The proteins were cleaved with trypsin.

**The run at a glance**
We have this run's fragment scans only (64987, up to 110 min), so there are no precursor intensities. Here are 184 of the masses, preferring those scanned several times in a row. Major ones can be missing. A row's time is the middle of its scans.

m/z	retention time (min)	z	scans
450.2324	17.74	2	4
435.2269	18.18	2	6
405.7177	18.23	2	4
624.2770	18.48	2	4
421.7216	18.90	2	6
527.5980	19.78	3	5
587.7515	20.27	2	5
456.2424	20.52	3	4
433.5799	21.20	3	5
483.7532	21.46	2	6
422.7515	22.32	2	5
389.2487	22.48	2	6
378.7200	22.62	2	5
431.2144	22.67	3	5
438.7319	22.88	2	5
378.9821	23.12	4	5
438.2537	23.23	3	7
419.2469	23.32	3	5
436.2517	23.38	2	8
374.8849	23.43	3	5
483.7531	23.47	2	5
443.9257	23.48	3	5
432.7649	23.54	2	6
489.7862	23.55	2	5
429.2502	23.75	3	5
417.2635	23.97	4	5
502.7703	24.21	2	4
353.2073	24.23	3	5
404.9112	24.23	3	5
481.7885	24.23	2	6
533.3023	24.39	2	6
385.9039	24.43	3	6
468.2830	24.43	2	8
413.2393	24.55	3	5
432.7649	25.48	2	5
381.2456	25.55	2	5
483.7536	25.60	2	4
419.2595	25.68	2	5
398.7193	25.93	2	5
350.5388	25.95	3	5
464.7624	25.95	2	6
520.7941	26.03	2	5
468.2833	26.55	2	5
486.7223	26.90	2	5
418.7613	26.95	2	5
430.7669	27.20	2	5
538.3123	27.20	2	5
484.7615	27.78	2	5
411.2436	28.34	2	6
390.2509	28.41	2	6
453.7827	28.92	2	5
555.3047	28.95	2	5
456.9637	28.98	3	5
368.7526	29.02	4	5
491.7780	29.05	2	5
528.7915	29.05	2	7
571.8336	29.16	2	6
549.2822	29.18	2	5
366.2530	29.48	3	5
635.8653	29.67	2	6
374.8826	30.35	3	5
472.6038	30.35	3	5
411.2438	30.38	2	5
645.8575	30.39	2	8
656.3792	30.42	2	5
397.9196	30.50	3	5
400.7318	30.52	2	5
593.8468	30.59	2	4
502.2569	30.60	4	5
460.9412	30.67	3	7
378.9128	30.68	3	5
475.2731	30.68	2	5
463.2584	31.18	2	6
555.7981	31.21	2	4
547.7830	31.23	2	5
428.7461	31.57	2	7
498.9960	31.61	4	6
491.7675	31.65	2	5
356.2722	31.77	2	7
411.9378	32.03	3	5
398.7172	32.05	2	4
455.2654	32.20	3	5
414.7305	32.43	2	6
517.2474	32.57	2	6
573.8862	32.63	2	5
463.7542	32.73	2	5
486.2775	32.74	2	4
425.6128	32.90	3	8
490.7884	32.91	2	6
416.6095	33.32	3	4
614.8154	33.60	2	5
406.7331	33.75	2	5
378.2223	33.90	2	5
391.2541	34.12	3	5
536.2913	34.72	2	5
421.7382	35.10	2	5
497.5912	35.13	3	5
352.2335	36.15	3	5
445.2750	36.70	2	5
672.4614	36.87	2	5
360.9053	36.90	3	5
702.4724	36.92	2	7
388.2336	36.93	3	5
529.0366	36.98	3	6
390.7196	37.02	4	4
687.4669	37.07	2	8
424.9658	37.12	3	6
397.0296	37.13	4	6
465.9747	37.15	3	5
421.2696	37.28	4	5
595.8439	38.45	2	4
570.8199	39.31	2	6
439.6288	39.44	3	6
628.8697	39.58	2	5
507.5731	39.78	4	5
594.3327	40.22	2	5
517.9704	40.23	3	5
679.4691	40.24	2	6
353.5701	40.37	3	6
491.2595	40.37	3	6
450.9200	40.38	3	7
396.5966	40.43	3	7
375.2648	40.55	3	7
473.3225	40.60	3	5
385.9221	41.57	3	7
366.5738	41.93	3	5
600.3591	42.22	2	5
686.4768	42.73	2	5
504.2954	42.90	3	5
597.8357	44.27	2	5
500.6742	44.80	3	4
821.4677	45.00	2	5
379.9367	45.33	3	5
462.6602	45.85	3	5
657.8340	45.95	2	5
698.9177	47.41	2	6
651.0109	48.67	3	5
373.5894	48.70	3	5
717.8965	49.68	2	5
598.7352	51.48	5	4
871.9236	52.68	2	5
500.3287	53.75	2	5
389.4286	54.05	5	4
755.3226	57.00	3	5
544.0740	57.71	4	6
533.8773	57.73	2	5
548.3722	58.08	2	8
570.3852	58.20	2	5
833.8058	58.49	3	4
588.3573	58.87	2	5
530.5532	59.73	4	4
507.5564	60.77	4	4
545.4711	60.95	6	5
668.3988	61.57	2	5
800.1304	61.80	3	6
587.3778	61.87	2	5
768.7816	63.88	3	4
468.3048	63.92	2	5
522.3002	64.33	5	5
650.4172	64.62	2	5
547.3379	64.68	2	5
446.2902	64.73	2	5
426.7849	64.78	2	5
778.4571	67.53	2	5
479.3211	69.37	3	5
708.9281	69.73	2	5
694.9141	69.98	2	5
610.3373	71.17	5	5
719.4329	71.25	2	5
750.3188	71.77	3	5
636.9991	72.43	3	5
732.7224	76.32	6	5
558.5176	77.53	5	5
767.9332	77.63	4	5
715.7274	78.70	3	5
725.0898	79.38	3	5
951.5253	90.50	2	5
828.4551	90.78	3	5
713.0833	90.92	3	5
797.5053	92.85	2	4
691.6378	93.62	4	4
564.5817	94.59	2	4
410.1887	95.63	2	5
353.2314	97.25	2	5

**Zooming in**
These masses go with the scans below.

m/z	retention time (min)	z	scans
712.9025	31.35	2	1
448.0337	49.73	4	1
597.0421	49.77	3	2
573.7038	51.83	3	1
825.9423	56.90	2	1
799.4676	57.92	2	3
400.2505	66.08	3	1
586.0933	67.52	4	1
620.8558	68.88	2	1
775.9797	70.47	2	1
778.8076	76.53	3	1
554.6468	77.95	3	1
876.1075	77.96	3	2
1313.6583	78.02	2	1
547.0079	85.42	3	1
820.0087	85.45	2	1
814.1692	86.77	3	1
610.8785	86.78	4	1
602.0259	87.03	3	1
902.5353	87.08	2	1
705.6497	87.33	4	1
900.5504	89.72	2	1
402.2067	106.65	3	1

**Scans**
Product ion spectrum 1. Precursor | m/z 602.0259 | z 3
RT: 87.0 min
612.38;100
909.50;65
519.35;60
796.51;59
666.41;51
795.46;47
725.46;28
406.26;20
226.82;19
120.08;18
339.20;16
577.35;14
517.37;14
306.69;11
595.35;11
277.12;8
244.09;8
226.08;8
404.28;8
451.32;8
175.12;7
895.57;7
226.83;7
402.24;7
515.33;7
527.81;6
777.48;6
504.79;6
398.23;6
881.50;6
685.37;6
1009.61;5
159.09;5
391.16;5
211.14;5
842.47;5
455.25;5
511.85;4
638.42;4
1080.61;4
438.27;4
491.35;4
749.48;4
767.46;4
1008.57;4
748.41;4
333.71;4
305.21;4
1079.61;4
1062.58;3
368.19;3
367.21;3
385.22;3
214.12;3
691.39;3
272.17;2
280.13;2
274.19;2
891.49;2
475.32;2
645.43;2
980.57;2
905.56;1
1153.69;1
Match: (tmtpro)-TIFENVALPLQVR
Confidence: 99%
Ions assigned:
- immonium F, 120.08
- y1, 175.12
- LP internal, 211.14
- NV internal, 214.12
- EN-H2O internal, 226.08
- EN internal, 244.09
- y2, 274.19
- FE internal, 277.12
- intact tag, 305.21
- y5++, 306.69
- PLQ internal, 339.20
- y3-NH3, 385.22
- FEN internal, 391.16
- y3, 402.24
- b1, 406.26
- PLQV internal, 438.27
- a2, 491.35
- y4, 515.33
- b2, 519.35
- y5-NH3, 595.35
- y5, 612.38
- a3, 638.42
- b3, 666.41
- y12-NH3++, 691.39
- y6, 725.46
- a4, 767.46
- b4, 795.46
- y7, 796.51
- a5, 881.50
- b5-H2O, 891.49
- y8, 895.57
- b5, 909.50
- a6, 980.57
- b6, 1008.57
- y9, 1009.61
- b7-NH3, 1062.58
- b7, 1079.61
- b7 iso1, 1080.61

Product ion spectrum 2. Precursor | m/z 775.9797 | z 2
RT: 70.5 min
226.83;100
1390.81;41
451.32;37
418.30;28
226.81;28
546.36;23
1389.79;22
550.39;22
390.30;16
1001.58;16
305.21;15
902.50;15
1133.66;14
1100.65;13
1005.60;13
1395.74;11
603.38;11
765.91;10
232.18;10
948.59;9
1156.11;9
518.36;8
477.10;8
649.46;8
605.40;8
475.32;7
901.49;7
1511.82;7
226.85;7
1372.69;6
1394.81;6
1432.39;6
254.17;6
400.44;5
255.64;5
Match: (tmtpro)-IGAGPW(ox)VVK(tmtpro)
Confidence: 65%
Other contenders: (tmtpro)-IGAGP(ox)WVVK(tmtpro) (10%)
Ions assigned under the best match:
- intact tag, 305.21
- a1, 390.30
- b1, 418.30
- y1, 451.32
- b2, 475.32
- a3, 518.36
- b3, 546.36
- y2, 550.39
- b4, 603.38
- y3, 649.46
- b6, 902.50
- y5, 948.59
- b7, 1001.58
- y6, 1005.60
- b8, 1100.65
- y8, 1133.66

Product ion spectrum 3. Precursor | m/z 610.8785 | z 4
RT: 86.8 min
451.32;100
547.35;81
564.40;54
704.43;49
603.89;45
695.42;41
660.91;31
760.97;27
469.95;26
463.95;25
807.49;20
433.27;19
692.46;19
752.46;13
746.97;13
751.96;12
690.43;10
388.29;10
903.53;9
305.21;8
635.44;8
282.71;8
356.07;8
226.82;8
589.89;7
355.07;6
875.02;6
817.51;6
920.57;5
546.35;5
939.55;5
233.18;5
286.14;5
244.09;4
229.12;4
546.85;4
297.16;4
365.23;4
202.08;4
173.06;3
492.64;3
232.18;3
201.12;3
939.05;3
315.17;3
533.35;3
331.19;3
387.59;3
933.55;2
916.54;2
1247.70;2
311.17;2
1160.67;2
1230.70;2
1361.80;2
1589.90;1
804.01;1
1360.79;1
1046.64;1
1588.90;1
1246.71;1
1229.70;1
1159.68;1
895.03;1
Match: (tmtpro)-QLDK(tmtpro)LNSLLDGALK(tmtpro)
Confidence: 99%
Ions assigned:
- DG internal, 173.06
- SL internal, 201.12
- NS internal, 202.08
- LD internal, 229.12
- DGA internal, 244.09
- y2++, 282.71
- LDG internal, 286.14
- LNS-H2O internal, 297.16
- intact tag, 305.21
- LNS internal, 315.17
- b1, 433.27
- y1, 451.32
- b2, 546.35
- b4++, 547.35
- y2, 564.40
- b5++, 603.89
- y3, 635.44
- b6++, 660.91
- y4, 692.46
- b7-H2O++, 695.42
- b7++, 704.43
- b8-H2O++, 751.96
- b8-NH3++, 752.46
- b8++, 760.97
- y5, 807.49
- b9++, 817.51
- b10++, 875.02
- b11-NH3++, 895.03
- b11++, 903.53
- y6, 920.57
- b12++, 939.05
- y12-NH3++, 939.55

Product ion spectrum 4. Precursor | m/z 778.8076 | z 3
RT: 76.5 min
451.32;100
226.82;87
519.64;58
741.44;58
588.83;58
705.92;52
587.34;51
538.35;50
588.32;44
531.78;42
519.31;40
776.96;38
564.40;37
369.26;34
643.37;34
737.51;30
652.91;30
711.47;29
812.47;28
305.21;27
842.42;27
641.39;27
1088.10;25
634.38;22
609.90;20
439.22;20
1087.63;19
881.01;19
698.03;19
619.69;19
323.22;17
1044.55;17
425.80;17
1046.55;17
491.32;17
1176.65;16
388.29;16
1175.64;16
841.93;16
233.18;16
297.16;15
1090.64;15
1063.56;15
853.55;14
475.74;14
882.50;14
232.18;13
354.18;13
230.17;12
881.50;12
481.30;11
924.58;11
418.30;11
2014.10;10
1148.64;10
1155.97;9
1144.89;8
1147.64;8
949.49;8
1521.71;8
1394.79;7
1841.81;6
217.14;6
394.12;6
Match: (tmtpro)-K(tmtpro)IMTAQEAAAFIK(tmtpro)
Confidence: 99%
Ions assigned:
- intact tag, 305.21
- b1++, 369.26
- b2++, 425.80
- y1, 451.32
- b3++, 491.32
- y2, 564.40
- b6++, 641.39
- b7++, 705.92
- y3, 711.47
- b1, 737.51
- b8++, 741.44
- b9++, 776.96
- b10++, 812.47
- y5, 853.55
- y6, 924.58

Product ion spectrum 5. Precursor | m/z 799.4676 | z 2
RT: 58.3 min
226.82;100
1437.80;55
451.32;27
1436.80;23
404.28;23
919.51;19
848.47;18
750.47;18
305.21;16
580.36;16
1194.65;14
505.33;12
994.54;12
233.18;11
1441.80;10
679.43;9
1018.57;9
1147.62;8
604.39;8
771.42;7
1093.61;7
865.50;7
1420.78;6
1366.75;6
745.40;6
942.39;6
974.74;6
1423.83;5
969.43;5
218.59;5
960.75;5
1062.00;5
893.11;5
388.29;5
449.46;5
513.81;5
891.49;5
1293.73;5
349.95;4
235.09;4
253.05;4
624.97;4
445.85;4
Match: (tmtpro)-VTVQ(deam)DAVEK(tmtpro)
Confidence: 99%
Ions assigned:
- intact tag, 305.21
- b1, 404.28
- y1, 451.32
- b2, 505.33
- y2, 580.36
- b3, 604.39
- y3, 679.43
- y4, 750.47
- b5, 848.47
- y5, 865.50
- b6, 919.51
- y6, 994.54
- b7, 1018.57
- y7, 1093.61
- b8, 1147.62
- y8, 1194.65

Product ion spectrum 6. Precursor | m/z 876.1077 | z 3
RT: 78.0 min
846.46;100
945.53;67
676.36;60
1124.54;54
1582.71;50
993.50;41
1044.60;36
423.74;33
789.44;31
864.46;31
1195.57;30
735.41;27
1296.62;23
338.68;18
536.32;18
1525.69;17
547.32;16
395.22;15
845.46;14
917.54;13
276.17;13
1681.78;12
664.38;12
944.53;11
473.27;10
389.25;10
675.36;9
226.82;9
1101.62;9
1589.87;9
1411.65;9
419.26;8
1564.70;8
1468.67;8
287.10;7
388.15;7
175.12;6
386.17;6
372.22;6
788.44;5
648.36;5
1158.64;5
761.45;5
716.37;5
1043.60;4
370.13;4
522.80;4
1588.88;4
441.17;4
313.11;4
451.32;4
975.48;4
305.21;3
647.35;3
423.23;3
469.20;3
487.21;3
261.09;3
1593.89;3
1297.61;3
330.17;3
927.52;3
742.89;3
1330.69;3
Match: (tmtpro)-NQEIGVVGGGDTAMEEAQFLTR
Confidence: 99%
Ions assigned:
- y1, 175.12
- ME internal, 261.09
- y2, 276.17
- GGGD internal, 287.10
- intact tag, 305.21
- y3-NH3, 372.22
- y3, 389.25
- b1, 419.26
- y4, 536.32
- b2, 547.32
- y5-NH3, 647.35
- a3, 648.36
- y5, 664.38
- b3, 676.36
- y6, 735.41
- a4, 761.45
- b4, 789.44
- b5, 846.46
- y7, 864.46
- a6, 917.54
- b6-H2O, 927.52
- b6, 945.53
- y8-H2O, 975.48
- y8, 993.50
- b7, 1044.60
- b8, 1101.62
- y9, 1124.54
- b9, 1158.64
- y10, 1195.57
- y11, 1296.62
- b11, 1330.69
- y12, 1411.65
- y13, 1468.67
- y14, 1525.69
- y15-H2O, 1564.70
- y15, 1582.71
- y16, 1681.78

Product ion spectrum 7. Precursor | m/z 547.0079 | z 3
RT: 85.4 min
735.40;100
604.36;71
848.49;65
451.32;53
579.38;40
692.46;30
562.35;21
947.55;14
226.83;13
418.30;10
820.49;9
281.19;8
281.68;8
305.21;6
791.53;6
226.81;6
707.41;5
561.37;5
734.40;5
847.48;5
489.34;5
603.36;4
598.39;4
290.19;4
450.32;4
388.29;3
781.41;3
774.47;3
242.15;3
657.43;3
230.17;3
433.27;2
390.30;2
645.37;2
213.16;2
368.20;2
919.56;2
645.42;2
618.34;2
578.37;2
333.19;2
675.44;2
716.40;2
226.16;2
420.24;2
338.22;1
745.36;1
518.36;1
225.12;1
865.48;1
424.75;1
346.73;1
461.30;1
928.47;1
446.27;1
Match: (tmtpro)-LADMLVLQK(tmtpro)
Confidence: 99%
Ions assigned:
- LV internal, 213.16
- y1++, 226.16
- LQ internal, 242.15
- y2-NH3++, 281.68
- y2++, 290.19
- intact tag, 305.21
- y3-NH3++, 338.22
- y3++, 346.73
- a1, 390.30
- b1, 418.30
- y1, 451.32
- b2, 489.34
- y2-H2O, 561.37
- y2-NH3, 562.35
- y2, 579.38
- b3, 604.36
- y3-NH3, 675.44
- y3, 692.46
- a4, 707.41
- b4, 735.40
- y4, 791.53
- a5, 820.49
- b5, 848.49
- a6, 919.56
- b6, 947.55

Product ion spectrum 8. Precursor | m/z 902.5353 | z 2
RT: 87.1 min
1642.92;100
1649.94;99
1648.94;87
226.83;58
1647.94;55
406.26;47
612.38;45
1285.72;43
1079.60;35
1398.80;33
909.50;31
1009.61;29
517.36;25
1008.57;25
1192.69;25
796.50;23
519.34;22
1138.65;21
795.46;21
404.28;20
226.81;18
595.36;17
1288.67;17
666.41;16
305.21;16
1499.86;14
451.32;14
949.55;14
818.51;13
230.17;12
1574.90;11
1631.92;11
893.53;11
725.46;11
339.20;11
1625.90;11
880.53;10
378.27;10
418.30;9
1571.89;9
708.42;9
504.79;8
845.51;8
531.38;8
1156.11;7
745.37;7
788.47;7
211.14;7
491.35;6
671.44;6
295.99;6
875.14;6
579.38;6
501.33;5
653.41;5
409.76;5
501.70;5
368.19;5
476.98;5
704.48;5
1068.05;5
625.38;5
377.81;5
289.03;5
The same neutral mass as scan 1, at another charge and at about the same time. Shared peaks include that scan's b4, b5, b6, b7, y5, y6, y7 and y9.
Match: (tmtpro)-TIFENVALPLQVR
Confidence: 99%
Ions assigned:
- intact tag, 305.21
- PLQ internal, 339.20
- a1, 378.27
- b1, 406.26
- a2, 491.35
- b2-H2O, 501.33
- b2, 519.34
- y5-NH3, 595.36
- y5, 612.38
- b3, 666.41
- y6, 725.46
- b4, 795.46
- y7, 796.50
- precursor-H2O++, 893.53
- b5, 909.50
- b6, 1008.57
- y9, 1009.61
- b7, 1079.60
- y10, 1138.65
- b8, 1192.69
- y11, 1285.72
- y12, 1398.80

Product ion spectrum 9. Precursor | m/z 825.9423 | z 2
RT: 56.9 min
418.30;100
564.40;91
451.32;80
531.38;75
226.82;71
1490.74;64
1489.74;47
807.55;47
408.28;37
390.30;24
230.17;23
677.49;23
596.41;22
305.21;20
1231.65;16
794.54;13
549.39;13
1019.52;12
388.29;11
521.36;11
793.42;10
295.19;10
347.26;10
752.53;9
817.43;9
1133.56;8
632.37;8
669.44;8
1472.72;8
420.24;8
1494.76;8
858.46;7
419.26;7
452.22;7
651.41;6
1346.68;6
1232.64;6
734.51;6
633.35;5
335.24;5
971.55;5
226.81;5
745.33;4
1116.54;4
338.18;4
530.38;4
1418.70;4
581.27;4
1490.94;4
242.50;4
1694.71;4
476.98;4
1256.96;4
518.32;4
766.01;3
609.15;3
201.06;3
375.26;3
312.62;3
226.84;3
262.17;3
Match: (tmtpro)-NVNPQ(deam)IVENYR
Confidence: 90%
Ions assigned:
- intact tag, 305.21
- y2, 338.18
- b1, 419.26
- y3, 452.22
- b2, 518.32
- y4, 581.27
- b3, 632.37
- y6, 793.42
- precursor-NH3++, 817.43
- b5, 858.46
- b6, 971.55
- y8, 1019.52
- y9-NH3, 1116.54
- y9, 1133.56
- y10, 1232.64

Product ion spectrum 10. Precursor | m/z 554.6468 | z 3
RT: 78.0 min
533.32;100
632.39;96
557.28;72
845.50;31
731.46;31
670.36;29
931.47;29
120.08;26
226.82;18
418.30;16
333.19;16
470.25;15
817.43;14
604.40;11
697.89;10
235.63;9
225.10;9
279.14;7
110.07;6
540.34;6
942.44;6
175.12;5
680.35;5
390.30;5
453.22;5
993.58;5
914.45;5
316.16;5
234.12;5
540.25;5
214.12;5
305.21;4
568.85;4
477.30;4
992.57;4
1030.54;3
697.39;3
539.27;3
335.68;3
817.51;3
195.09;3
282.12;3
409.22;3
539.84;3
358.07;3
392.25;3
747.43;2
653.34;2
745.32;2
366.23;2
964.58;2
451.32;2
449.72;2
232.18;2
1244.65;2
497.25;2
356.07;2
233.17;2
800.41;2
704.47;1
Match: (tmtpro)-LDVVNFISHGTR
Confidence: 99%
Ions assigned:
- immonium H, 110.07
- immonium F, 120.08
- y1, 175.12
- HG internal, 195.09
- VN internal, 214.12
- SH internal, 225.10
- y4++, 235.63
- y5++, 279.14
- SHG internal, 282.12
- intact tag, 305.21
- y3-NH3, 316.16
- y3, 333.19
- y6++, 335.68
- a1, 390.30
- y7++, 409.22
- b1, 418.30
- y4-NH3, 453.22
- y4, 470.25
- b2, 533.32
- y5-H2O, 539.27
- y5-NH3, 540.25
- y5, 557.28
- a3, 604.40
- b3, 632.39
- y6-NH3, 653.34
- y6, 670.36
- b4, 731.46
- y7-NH3, 800.41
- y7, 817.43
- a5, 817.51
- b5, 845.50
- y8-NH3, 914.45
- y8, 931.47
- a6, 964.58
- b6, 992.57
- y9, 1030.54
- y11, 1244.65

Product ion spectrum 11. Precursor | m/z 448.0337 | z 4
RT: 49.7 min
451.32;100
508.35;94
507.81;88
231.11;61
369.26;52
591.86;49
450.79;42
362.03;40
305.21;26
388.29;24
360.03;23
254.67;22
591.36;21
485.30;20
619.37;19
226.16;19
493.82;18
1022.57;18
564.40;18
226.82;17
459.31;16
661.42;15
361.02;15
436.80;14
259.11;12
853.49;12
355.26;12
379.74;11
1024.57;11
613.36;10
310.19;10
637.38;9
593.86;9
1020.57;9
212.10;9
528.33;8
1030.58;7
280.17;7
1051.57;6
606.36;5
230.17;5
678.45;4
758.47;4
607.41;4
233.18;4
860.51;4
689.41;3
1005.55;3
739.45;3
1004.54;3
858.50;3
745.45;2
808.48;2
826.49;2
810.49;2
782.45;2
Match: (tmtpro)-K(tmtpro)YNPNLK(tmtpro)
Confidence: 99%
Ions assigned:
- y1++, 226.16
- intact tag, 305.21
- b1++, 369.26
- y4-NH3++, 379.74
- b2++, 450.79
- y1, 451.32
- b3++, 507.81
- y2, 564.40
- b5++, 613.36
- y3-NH3, 661.42
- y3, 678.45
- y4-NH3, 758.47

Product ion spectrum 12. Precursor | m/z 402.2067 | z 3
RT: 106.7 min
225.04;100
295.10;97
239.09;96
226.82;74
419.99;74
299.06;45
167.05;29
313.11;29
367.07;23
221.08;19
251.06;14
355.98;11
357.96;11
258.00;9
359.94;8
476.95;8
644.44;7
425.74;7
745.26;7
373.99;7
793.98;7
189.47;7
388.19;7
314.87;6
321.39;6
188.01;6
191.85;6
Match: no reliable match

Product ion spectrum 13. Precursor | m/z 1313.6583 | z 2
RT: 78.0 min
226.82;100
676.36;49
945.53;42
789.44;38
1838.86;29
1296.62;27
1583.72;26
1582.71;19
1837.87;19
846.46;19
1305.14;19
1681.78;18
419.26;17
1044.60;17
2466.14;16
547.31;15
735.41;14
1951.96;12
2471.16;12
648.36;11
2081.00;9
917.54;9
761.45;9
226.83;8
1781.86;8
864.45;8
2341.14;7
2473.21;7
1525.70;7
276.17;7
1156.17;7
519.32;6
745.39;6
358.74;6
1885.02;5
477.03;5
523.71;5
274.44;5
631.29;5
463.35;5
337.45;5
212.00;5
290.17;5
Same neutral mass as scan 6, at another charge and at about the same time. Recurring here: scan 6's b7, y2, y6, y7, y11, y14, y15 and y16.
Match: (tmtpro)-NQEIGVVGGGDTAMEEAQFLTR
Confidence: 99%
Ions assigned:
- y2, 276.17
- b1, 419.26
- a2, 519.32
- b2, 547.31
- a3, 648.36
- b3, 676.36
- y6, 735.41
- a4, 761.45
- b4, 789.44
- b5, 846.46
- y7, 864.45
- a6, 917.54
- b6, 945.53
- b7, 1044.60
- y11, 1296.62
- precursor-NH3++, 1305.14
- y14, 1525.70
- y15, 1582.71
- y15 iso1, 1583.72
- y16, 1681.78
- y18, 1837.87

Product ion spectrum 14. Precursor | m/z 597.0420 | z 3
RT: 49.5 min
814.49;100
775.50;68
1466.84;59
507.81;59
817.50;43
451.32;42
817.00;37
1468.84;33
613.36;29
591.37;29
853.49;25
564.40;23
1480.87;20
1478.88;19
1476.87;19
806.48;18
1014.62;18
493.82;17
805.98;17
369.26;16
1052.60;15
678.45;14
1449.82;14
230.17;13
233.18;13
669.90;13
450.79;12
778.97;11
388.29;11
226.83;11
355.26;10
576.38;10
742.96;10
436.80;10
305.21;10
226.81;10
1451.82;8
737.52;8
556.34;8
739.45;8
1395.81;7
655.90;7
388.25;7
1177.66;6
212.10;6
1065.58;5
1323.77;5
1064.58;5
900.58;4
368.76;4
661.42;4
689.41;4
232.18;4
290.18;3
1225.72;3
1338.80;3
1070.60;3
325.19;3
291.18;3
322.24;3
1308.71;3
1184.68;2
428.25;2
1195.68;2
The same neutral mass as scan 11, in a different charge state and at about the same time. Recurring here: scan 11's b1++, b2++, b3++, b5++, y1, y2 and y3.
Match: (tmtpro)-K(tmtpro)YNPNLK(tmtpro)
Confidence: 99%
Ions assigned:
- intact tag, 305.21
- PNL internal, 325.19
- b1++, 369.26
- y4++, 388.25
- b2++, 450.79
- y1, 451.32
- b3++, 507.81
- b4++, 556.34
- y2, 564.40
- precursor-NH3+++, 591.37
- b5++, 613.36
- y3-NH3, 661.42
- b6++, 669.90
- y3, 678.45
- b1, 737.52
- y4, 775.50
- b2, 900.58
- b3, 1014.62
- y6, 1052.60
- b5, 1225.72
- b6, 1338.80

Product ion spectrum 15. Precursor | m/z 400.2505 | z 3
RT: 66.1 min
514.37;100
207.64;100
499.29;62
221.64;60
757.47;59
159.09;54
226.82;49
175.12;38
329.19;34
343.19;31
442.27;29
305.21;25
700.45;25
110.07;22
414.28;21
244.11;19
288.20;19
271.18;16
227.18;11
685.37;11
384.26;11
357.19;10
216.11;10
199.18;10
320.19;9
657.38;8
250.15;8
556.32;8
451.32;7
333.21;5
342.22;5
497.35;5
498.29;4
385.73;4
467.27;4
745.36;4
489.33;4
Match: (tmtpro)-HGWILLR
Confidence: 98%
Ions assigned:
- immonium H, 110.07
- immonium W, 159.09
- y1, 175.12
- IL-CO internal, 199.18
- GW-CO internal, 216.11
- b1++, 221.64
- IL internal, 227.18
- GW internal, 244.11
- b2++, 250.15
- y2-NH3, 271.18
- y2, 288.20
- intact tag, 305.21
- y5-NH3++, 342.22
- b3++, 343.19
- GWI internal, 357.19
- y3-NH3, 384.26
- a1, 414.28
- b1, 442.27
- y4-NH3, 497.35
- b2, 499.29
- y4, 514.37
- a3, 657.38
- b3, 685.37
- y5, 700.45
- y6, 757.47

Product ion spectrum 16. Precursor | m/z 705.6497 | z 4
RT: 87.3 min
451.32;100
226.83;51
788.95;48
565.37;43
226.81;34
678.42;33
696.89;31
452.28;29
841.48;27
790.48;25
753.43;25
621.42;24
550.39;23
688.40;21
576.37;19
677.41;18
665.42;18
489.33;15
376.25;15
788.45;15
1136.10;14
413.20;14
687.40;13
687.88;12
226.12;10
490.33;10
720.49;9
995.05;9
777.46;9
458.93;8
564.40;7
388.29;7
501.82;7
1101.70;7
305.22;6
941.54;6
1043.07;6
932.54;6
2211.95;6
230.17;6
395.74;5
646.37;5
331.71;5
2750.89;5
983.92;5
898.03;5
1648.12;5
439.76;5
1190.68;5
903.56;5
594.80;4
Match: (tmtpro)-FIPQLVVLSHNELSSDADVK(tmtpro)
Confidence: 99%
Ions assigned:
- intact tag, 305.22
- y1, 451.32
- b1, 452.28
- y2, 550.39
- b2, 565.37
- y3, 665.42
- b4, 790.48
- b12++, 841.48
- b5, 903.56
- b14-H2O++, 932.54
- b14++, 941.54
- b7, 1101.70

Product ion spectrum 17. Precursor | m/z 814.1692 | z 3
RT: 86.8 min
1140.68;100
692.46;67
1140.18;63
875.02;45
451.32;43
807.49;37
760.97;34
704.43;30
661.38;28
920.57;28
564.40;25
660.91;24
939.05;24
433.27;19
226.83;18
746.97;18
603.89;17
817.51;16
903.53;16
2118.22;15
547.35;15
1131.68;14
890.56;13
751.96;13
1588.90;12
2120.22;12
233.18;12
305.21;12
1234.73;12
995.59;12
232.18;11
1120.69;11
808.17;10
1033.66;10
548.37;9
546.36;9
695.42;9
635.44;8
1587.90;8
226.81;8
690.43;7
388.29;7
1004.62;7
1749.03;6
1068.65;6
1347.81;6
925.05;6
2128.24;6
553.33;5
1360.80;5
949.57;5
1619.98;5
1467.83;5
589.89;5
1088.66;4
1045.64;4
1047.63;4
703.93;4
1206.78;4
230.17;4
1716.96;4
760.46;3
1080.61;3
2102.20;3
The same neutral mass as scan 3, in a different charge state and at about the same time. The peaks in common include scan 3's b11++, b12++, y1, y2, y3, y4, y5 and y6.
Match: (tmtpro)-QLDK(tmtpro)LNSLLDGALK(tmtpro)
Confidence: 99%
Ions assigned:
- intact tag, 305.21
- b1, 433.27
- y1, 451.32
- b2, 546.36
- b4++, 547.35
- y2, 564.40
- b5++, 603.89
- y3, 635.44
- b6++, 660.91
- b3, 661.38
- y4, 692.46
- b7-H2O++, 695.42
- b7++, 704.43
- b8-H2O++, 751.96
- b8++, 760.97
- y5, 807.49
- precursor-H2O+++, 808.17
- b9++, 817.51
- b10++, 875.02
- y11++, 890.56
- b11++, 903.53
- y6, 920.57
- b12++, 939.05
- b13++, 995.59
- y13++, 1004.62
- y7, 1033.66
- y8, 1120.69
- b5, 1206.78
- y9, 1234.73
- y10, 1347.81
- b10, 1749.03

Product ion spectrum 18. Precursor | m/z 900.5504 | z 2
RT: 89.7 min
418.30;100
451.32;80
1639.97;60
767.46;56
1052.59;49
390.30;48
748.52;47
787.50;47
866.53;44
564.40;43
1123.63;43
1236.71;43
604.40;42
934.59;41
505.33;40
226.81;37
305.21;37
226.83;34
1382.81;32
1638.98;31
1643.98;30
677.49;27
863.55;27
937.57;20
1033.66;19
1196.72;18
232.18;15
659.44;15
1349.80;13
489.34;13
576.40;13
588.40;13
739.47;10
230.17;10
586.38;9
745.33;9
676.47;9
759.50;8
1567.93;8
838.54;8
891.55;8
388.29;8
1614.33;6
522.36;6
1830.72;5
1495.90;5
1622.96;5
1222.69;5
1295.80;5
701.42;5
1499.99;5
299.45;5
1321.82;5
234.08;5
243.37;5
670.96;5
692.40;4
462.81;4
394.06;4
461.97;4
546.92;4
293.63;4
Match: (tmtpro)-ISVYVADALLK(tmtpro)
Confidence: 90%
Ions assigned:
- intact tag, 305.21
- a1, 390.30
- b1, 418.30
- y1, 451.32
- b2, 505.33
- y2, 564.40
- a3, 576.40
- b3-H2O, 586.38
- b3, 604.40
- y3, 677.49
- a4, 739.47
- y4, 748.52
- b4, 767.46
- a5, 838.54
- y5, 863.55
- b5, 866.53
- precursor-H2O++, 891.55
- y6, 934.59
- b6, 937.57
- y7, 1033.66
- b7, 1052.59
- b8, 1123.63
- y8, 1196.72
- b9, 1236.71
- y9, 1295.80
- b10, 1349.80
- y10, 1382.81

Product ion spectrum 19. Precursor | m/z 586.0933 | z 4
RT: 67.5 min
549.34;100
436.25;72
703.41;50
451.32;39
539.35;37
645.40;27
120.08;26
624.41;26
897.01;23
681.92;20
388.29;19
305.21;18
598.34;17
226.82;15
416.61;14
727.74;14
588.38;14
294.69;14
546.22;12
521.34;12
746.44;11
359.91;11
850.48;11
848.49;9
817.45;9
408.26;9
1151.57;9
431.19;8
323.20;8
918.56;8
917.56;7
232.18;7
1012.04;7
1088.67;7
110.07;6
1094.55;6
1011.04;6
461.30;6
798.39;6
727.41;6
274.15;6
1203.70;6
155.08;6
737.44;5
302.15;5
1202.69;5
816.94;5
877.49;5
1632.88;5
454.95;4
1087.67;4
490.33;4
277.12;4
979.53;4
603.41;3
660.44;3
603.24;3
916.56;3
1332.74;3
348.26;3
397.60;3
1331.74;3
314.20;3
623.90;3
Match: (tmtpro)-MIPGFEDGIK(tmtpro)GHK(tmtpro)
Confidence: 99%
Ions assigned:
- immonium H, 110.07
- immonium F, 120.08
- PG internal, 155.08
- FE internal, 277.12
- y2++, 294.69
- PGF internal, 302.15
- intact tag, 305.21
- y3++, 323.20
- y4+++, 359.91
- y5+++, 397.60
- a1, 408.26
- y6+++, 416.61
- PGFE internal, 431.19
- b1, 436.25
- y1, 451.32
- y7+++, 454.95
- K(tmtpro)G internal, 490.33
- a2, 521.34
- y4++, 539.35
- PGFED internal, 546.22
- b2, 549.34
- y2, 588.38
- y11+++, 598.34
- PGFEDG internal, 603.24
- GIK(tmtpro) internal, 603.41
- y6++, 624.41
- y3, 645.40
- GIK(tmtpro)G internal, 660.44
- y7++, 681.92
- b4, 703.41
- y8-H2O++, 737.44
- y8++, 746.44
- y10++, 848.49
- b5, 850.48
- b11++, 877.49
- y11++, 897.01
- b6, 979.53
- b7, 1094.55
- b8, 1151.57

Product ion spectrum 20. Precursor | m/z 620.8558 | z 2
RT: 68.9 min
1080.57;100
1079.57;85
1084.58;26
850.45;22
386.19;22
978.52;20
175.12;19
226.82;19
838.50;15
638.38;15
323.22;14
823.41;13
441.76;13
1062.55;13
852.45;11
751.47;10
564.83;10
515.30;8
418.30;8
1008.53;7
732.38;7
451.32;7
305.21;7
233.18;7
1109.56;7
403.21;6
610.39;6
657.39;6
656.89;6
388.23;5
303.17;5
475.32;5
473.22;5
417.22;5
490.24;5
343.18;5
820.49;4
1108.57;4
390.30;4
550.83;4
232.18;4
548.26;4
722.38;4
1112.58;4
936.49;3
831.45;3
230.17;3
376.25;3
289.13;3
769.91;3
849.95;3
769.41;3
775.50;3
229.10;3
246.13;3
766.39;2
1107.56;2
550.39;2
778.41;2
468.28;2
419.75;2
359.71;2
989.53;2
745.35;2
Match: (tmtpro)-LGYLSPMR
Confidence: 99%
Ions assigned:
- y1, 175.12
- y2-NH3, 289.13
- intact tag, 305.21
- y3-NH3, 386.19
- a1, 390.30
- y3, 403.21
- b1, 418.30
- y4-NH3, 473.22
- b2, 475.32
- y4, 490.24
- a3, 610.39
- b3, 638.38
- b4, 751.47
- y6, 766.39
- b5-H2O, 820.49
- y7, 823.41
- b5, 838.50

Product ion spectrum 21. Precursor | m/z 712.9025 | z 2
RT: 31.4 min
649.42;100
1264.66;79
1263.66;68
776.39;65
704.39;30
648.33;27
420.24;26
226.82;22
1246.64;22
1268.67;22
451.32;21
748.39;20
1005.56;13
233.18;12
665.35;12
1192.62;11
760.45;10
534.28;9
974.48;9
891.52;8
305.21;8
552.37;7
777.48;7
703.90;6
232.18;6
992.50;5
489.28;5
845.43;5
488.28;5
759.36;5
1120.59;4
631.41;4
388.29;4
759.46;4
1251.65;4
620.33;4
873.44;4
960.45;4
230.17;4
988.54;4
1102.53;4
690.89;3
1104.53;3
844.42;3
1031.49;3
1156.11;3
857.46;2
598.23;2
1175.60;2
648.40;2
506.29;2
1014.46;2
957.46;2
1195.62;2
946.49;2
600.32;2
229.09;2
Match: (tmtpro)-DNNQPTK(tmtpro)
Confidence: 99%
Ions assigned:
- NN internal, 229.09
- intact tag, 305.21
- b1, 420.24
- y1, 451.32
- a2, 506.29
- b2, 534.28
- y2, 552.37
- a3, 620.33
- y3-H2O, 631.41
- b3, 648.33
- y3, 649.42
- precursor-H2O++, 703.90
- precursor-NH3++, 704.39
- a4, 748.39
- b4-NH3, 759.36
- y4-H2O, 759.46
- y4-NH3, 760.45
- b4, 776.39
- y4, 777.48
- b5, 873.44
- y5, 891.52
- a6, 946.49
- b6-NH3, 957.46
- b6, 974.48
- y6-NH3, 988.54
- y6, 1005.56

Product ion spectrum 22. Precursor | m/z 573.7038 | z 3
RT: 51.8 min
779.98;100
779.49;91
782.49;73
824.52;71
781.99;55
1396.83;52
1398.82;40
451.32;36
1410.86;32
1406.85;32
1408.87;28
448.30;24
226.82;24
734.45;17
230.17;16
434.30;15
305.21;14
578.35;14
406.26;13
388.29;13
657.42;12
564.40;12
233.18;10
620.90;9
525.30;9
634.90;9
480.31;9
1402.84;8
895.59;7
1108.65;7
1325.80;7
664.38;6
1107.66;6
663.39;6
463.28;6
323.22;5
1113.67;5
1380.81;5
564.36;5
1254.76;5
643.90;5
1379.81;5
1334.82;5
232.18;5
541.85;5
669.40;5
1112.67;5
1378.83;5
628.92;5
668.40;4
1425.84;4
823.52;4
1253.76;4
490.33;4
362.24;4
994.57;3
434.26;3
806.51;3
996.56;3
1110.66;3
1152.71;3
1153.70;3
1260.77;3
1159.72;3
Match: (tmtpro)-TGK(tmtpro)PYIK(tmtpro)
Confidence: 98%
Ions assigned:
- intact tag, 305.21
- b1, 406.26
- b3++, 448.30
- y1, 451.32
- b2, 463.28
- y2, 564.40
- b5++, 578.35
- y5++, 628.92
- b6++, 634.90
- y6++, 657.42
- y4-H2O, 806.51
- y4, 824.52
- b3, 895.59

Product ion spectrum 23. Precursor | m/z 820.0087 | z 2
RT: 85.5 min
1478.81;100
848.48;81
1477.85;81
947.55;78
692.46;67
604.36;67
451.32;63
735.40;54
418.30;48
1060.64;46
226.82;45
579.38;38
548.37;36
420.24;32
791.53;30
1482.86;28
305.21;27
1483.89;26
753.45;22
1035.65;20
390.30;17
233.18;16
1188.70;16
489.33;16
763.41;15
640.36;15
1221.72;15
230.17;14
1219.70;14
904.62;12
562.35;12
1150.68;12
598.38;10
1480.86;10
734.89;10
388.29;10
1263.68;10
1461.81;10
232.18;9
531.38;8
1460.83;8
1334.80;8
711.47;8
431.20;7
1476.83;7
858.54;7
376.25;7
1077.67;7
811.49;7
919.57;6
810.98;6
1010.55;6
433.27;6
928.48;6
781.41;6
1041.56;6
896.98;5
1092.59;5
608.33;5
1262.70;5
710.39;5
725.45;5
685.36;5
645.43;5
Same neutral mass as scan 7, at another charge and at about the same time. Recurring here: that scan's b3, b4, b5, b6, y1, y2, y3 and y4.
Match: (tmtpro)-LADMLVLQK(tmtpro)
Confidence: 99%
Ions assigned:
- intact tag, 305.21
- a1, 390.30
- b1, 418.30
- ADML internal, 431.20
- y1, 451.32
- b2, 489.33
- y2-NH3, 562.35
- y2, 579.38
- b3, 604.36
- y3, 692.46
- b4, 735.40
- y4, 791.53
- precursor-NH3++, 811.49
- b5, 848.48
- y5, 904.62
- b6, 947.55
- y6, 1035.65
- b7, 1060.64
- y7, 1150.68
- b8, 1188.70
- y8, 1221.72

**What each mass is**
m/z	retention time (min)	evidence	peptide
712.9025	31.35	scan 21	(tmtpro)-DNNQPTK(tmtpro)
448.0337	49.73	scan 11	(tmtpro)-K(tmtpro)YNPNLK(tmtpro)
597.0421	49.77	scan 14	(tmtpro)-K(tmtpro)YNPNLK(tmtpro)
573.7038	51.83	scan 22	(tmtpro)-TGK(tmtpro)PYIK(tmtpro)
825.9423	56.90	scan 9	(tmtpro)-NVNPQ(deam)IVENYR
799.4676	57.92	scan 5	(tmtpro)-VTVQ(deam)DAVEK(tmtpro)
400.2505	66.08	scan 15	(tmtpro)-HGWILLR
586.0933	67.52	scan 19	(tmtpro)-MIPGFEDGIK(tmtpro)GHK(tmtpro)
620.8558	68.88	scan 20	(tmtpro)-LGYLSPMR
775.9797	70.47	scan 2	(tmtpro)-IGAGPW(ox)VVK(tmtpro) (uncertain)
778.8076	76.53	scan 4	(tmtpro)-K(tmtpro)IMTAQEAAAFIK(tmtpro)
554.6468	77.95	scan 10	(tmtpro)-LDVVNFISHGTR
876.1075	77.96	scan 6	(tmtpro)-NQEIGVVGGGDTAMEEAQFLTR
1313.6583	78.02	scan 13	(tmtpro)-NQEIGVVGGGDTAMEEAQFLTR
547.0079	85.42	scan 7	(tmtpro)-LADMLVLQK(tmtpro)
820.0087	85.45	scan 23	(tmtpro)-LADMLVLQK(tmtpro)
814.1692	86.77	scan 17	(tmtpro)-QLDK(tmtpro)LNSLLDGALK(tmtpro)
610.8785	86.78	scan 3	(tmtpro)-QLDK(tmtpro)LNSLLDGALK(tmtpro)
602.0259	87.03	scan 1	(tmtpro)-TIFENVALPLQVR
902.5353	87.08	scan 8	(tmtpro)-TIFENVALPLQVR
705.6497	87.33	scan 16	(tmtpro)-FIPQLVVLSHNELSSDADVK(tmtpro)
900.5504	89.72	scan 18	(tmtpro)-ISVYVADALLK(tmtpro)
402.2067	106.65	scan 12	no label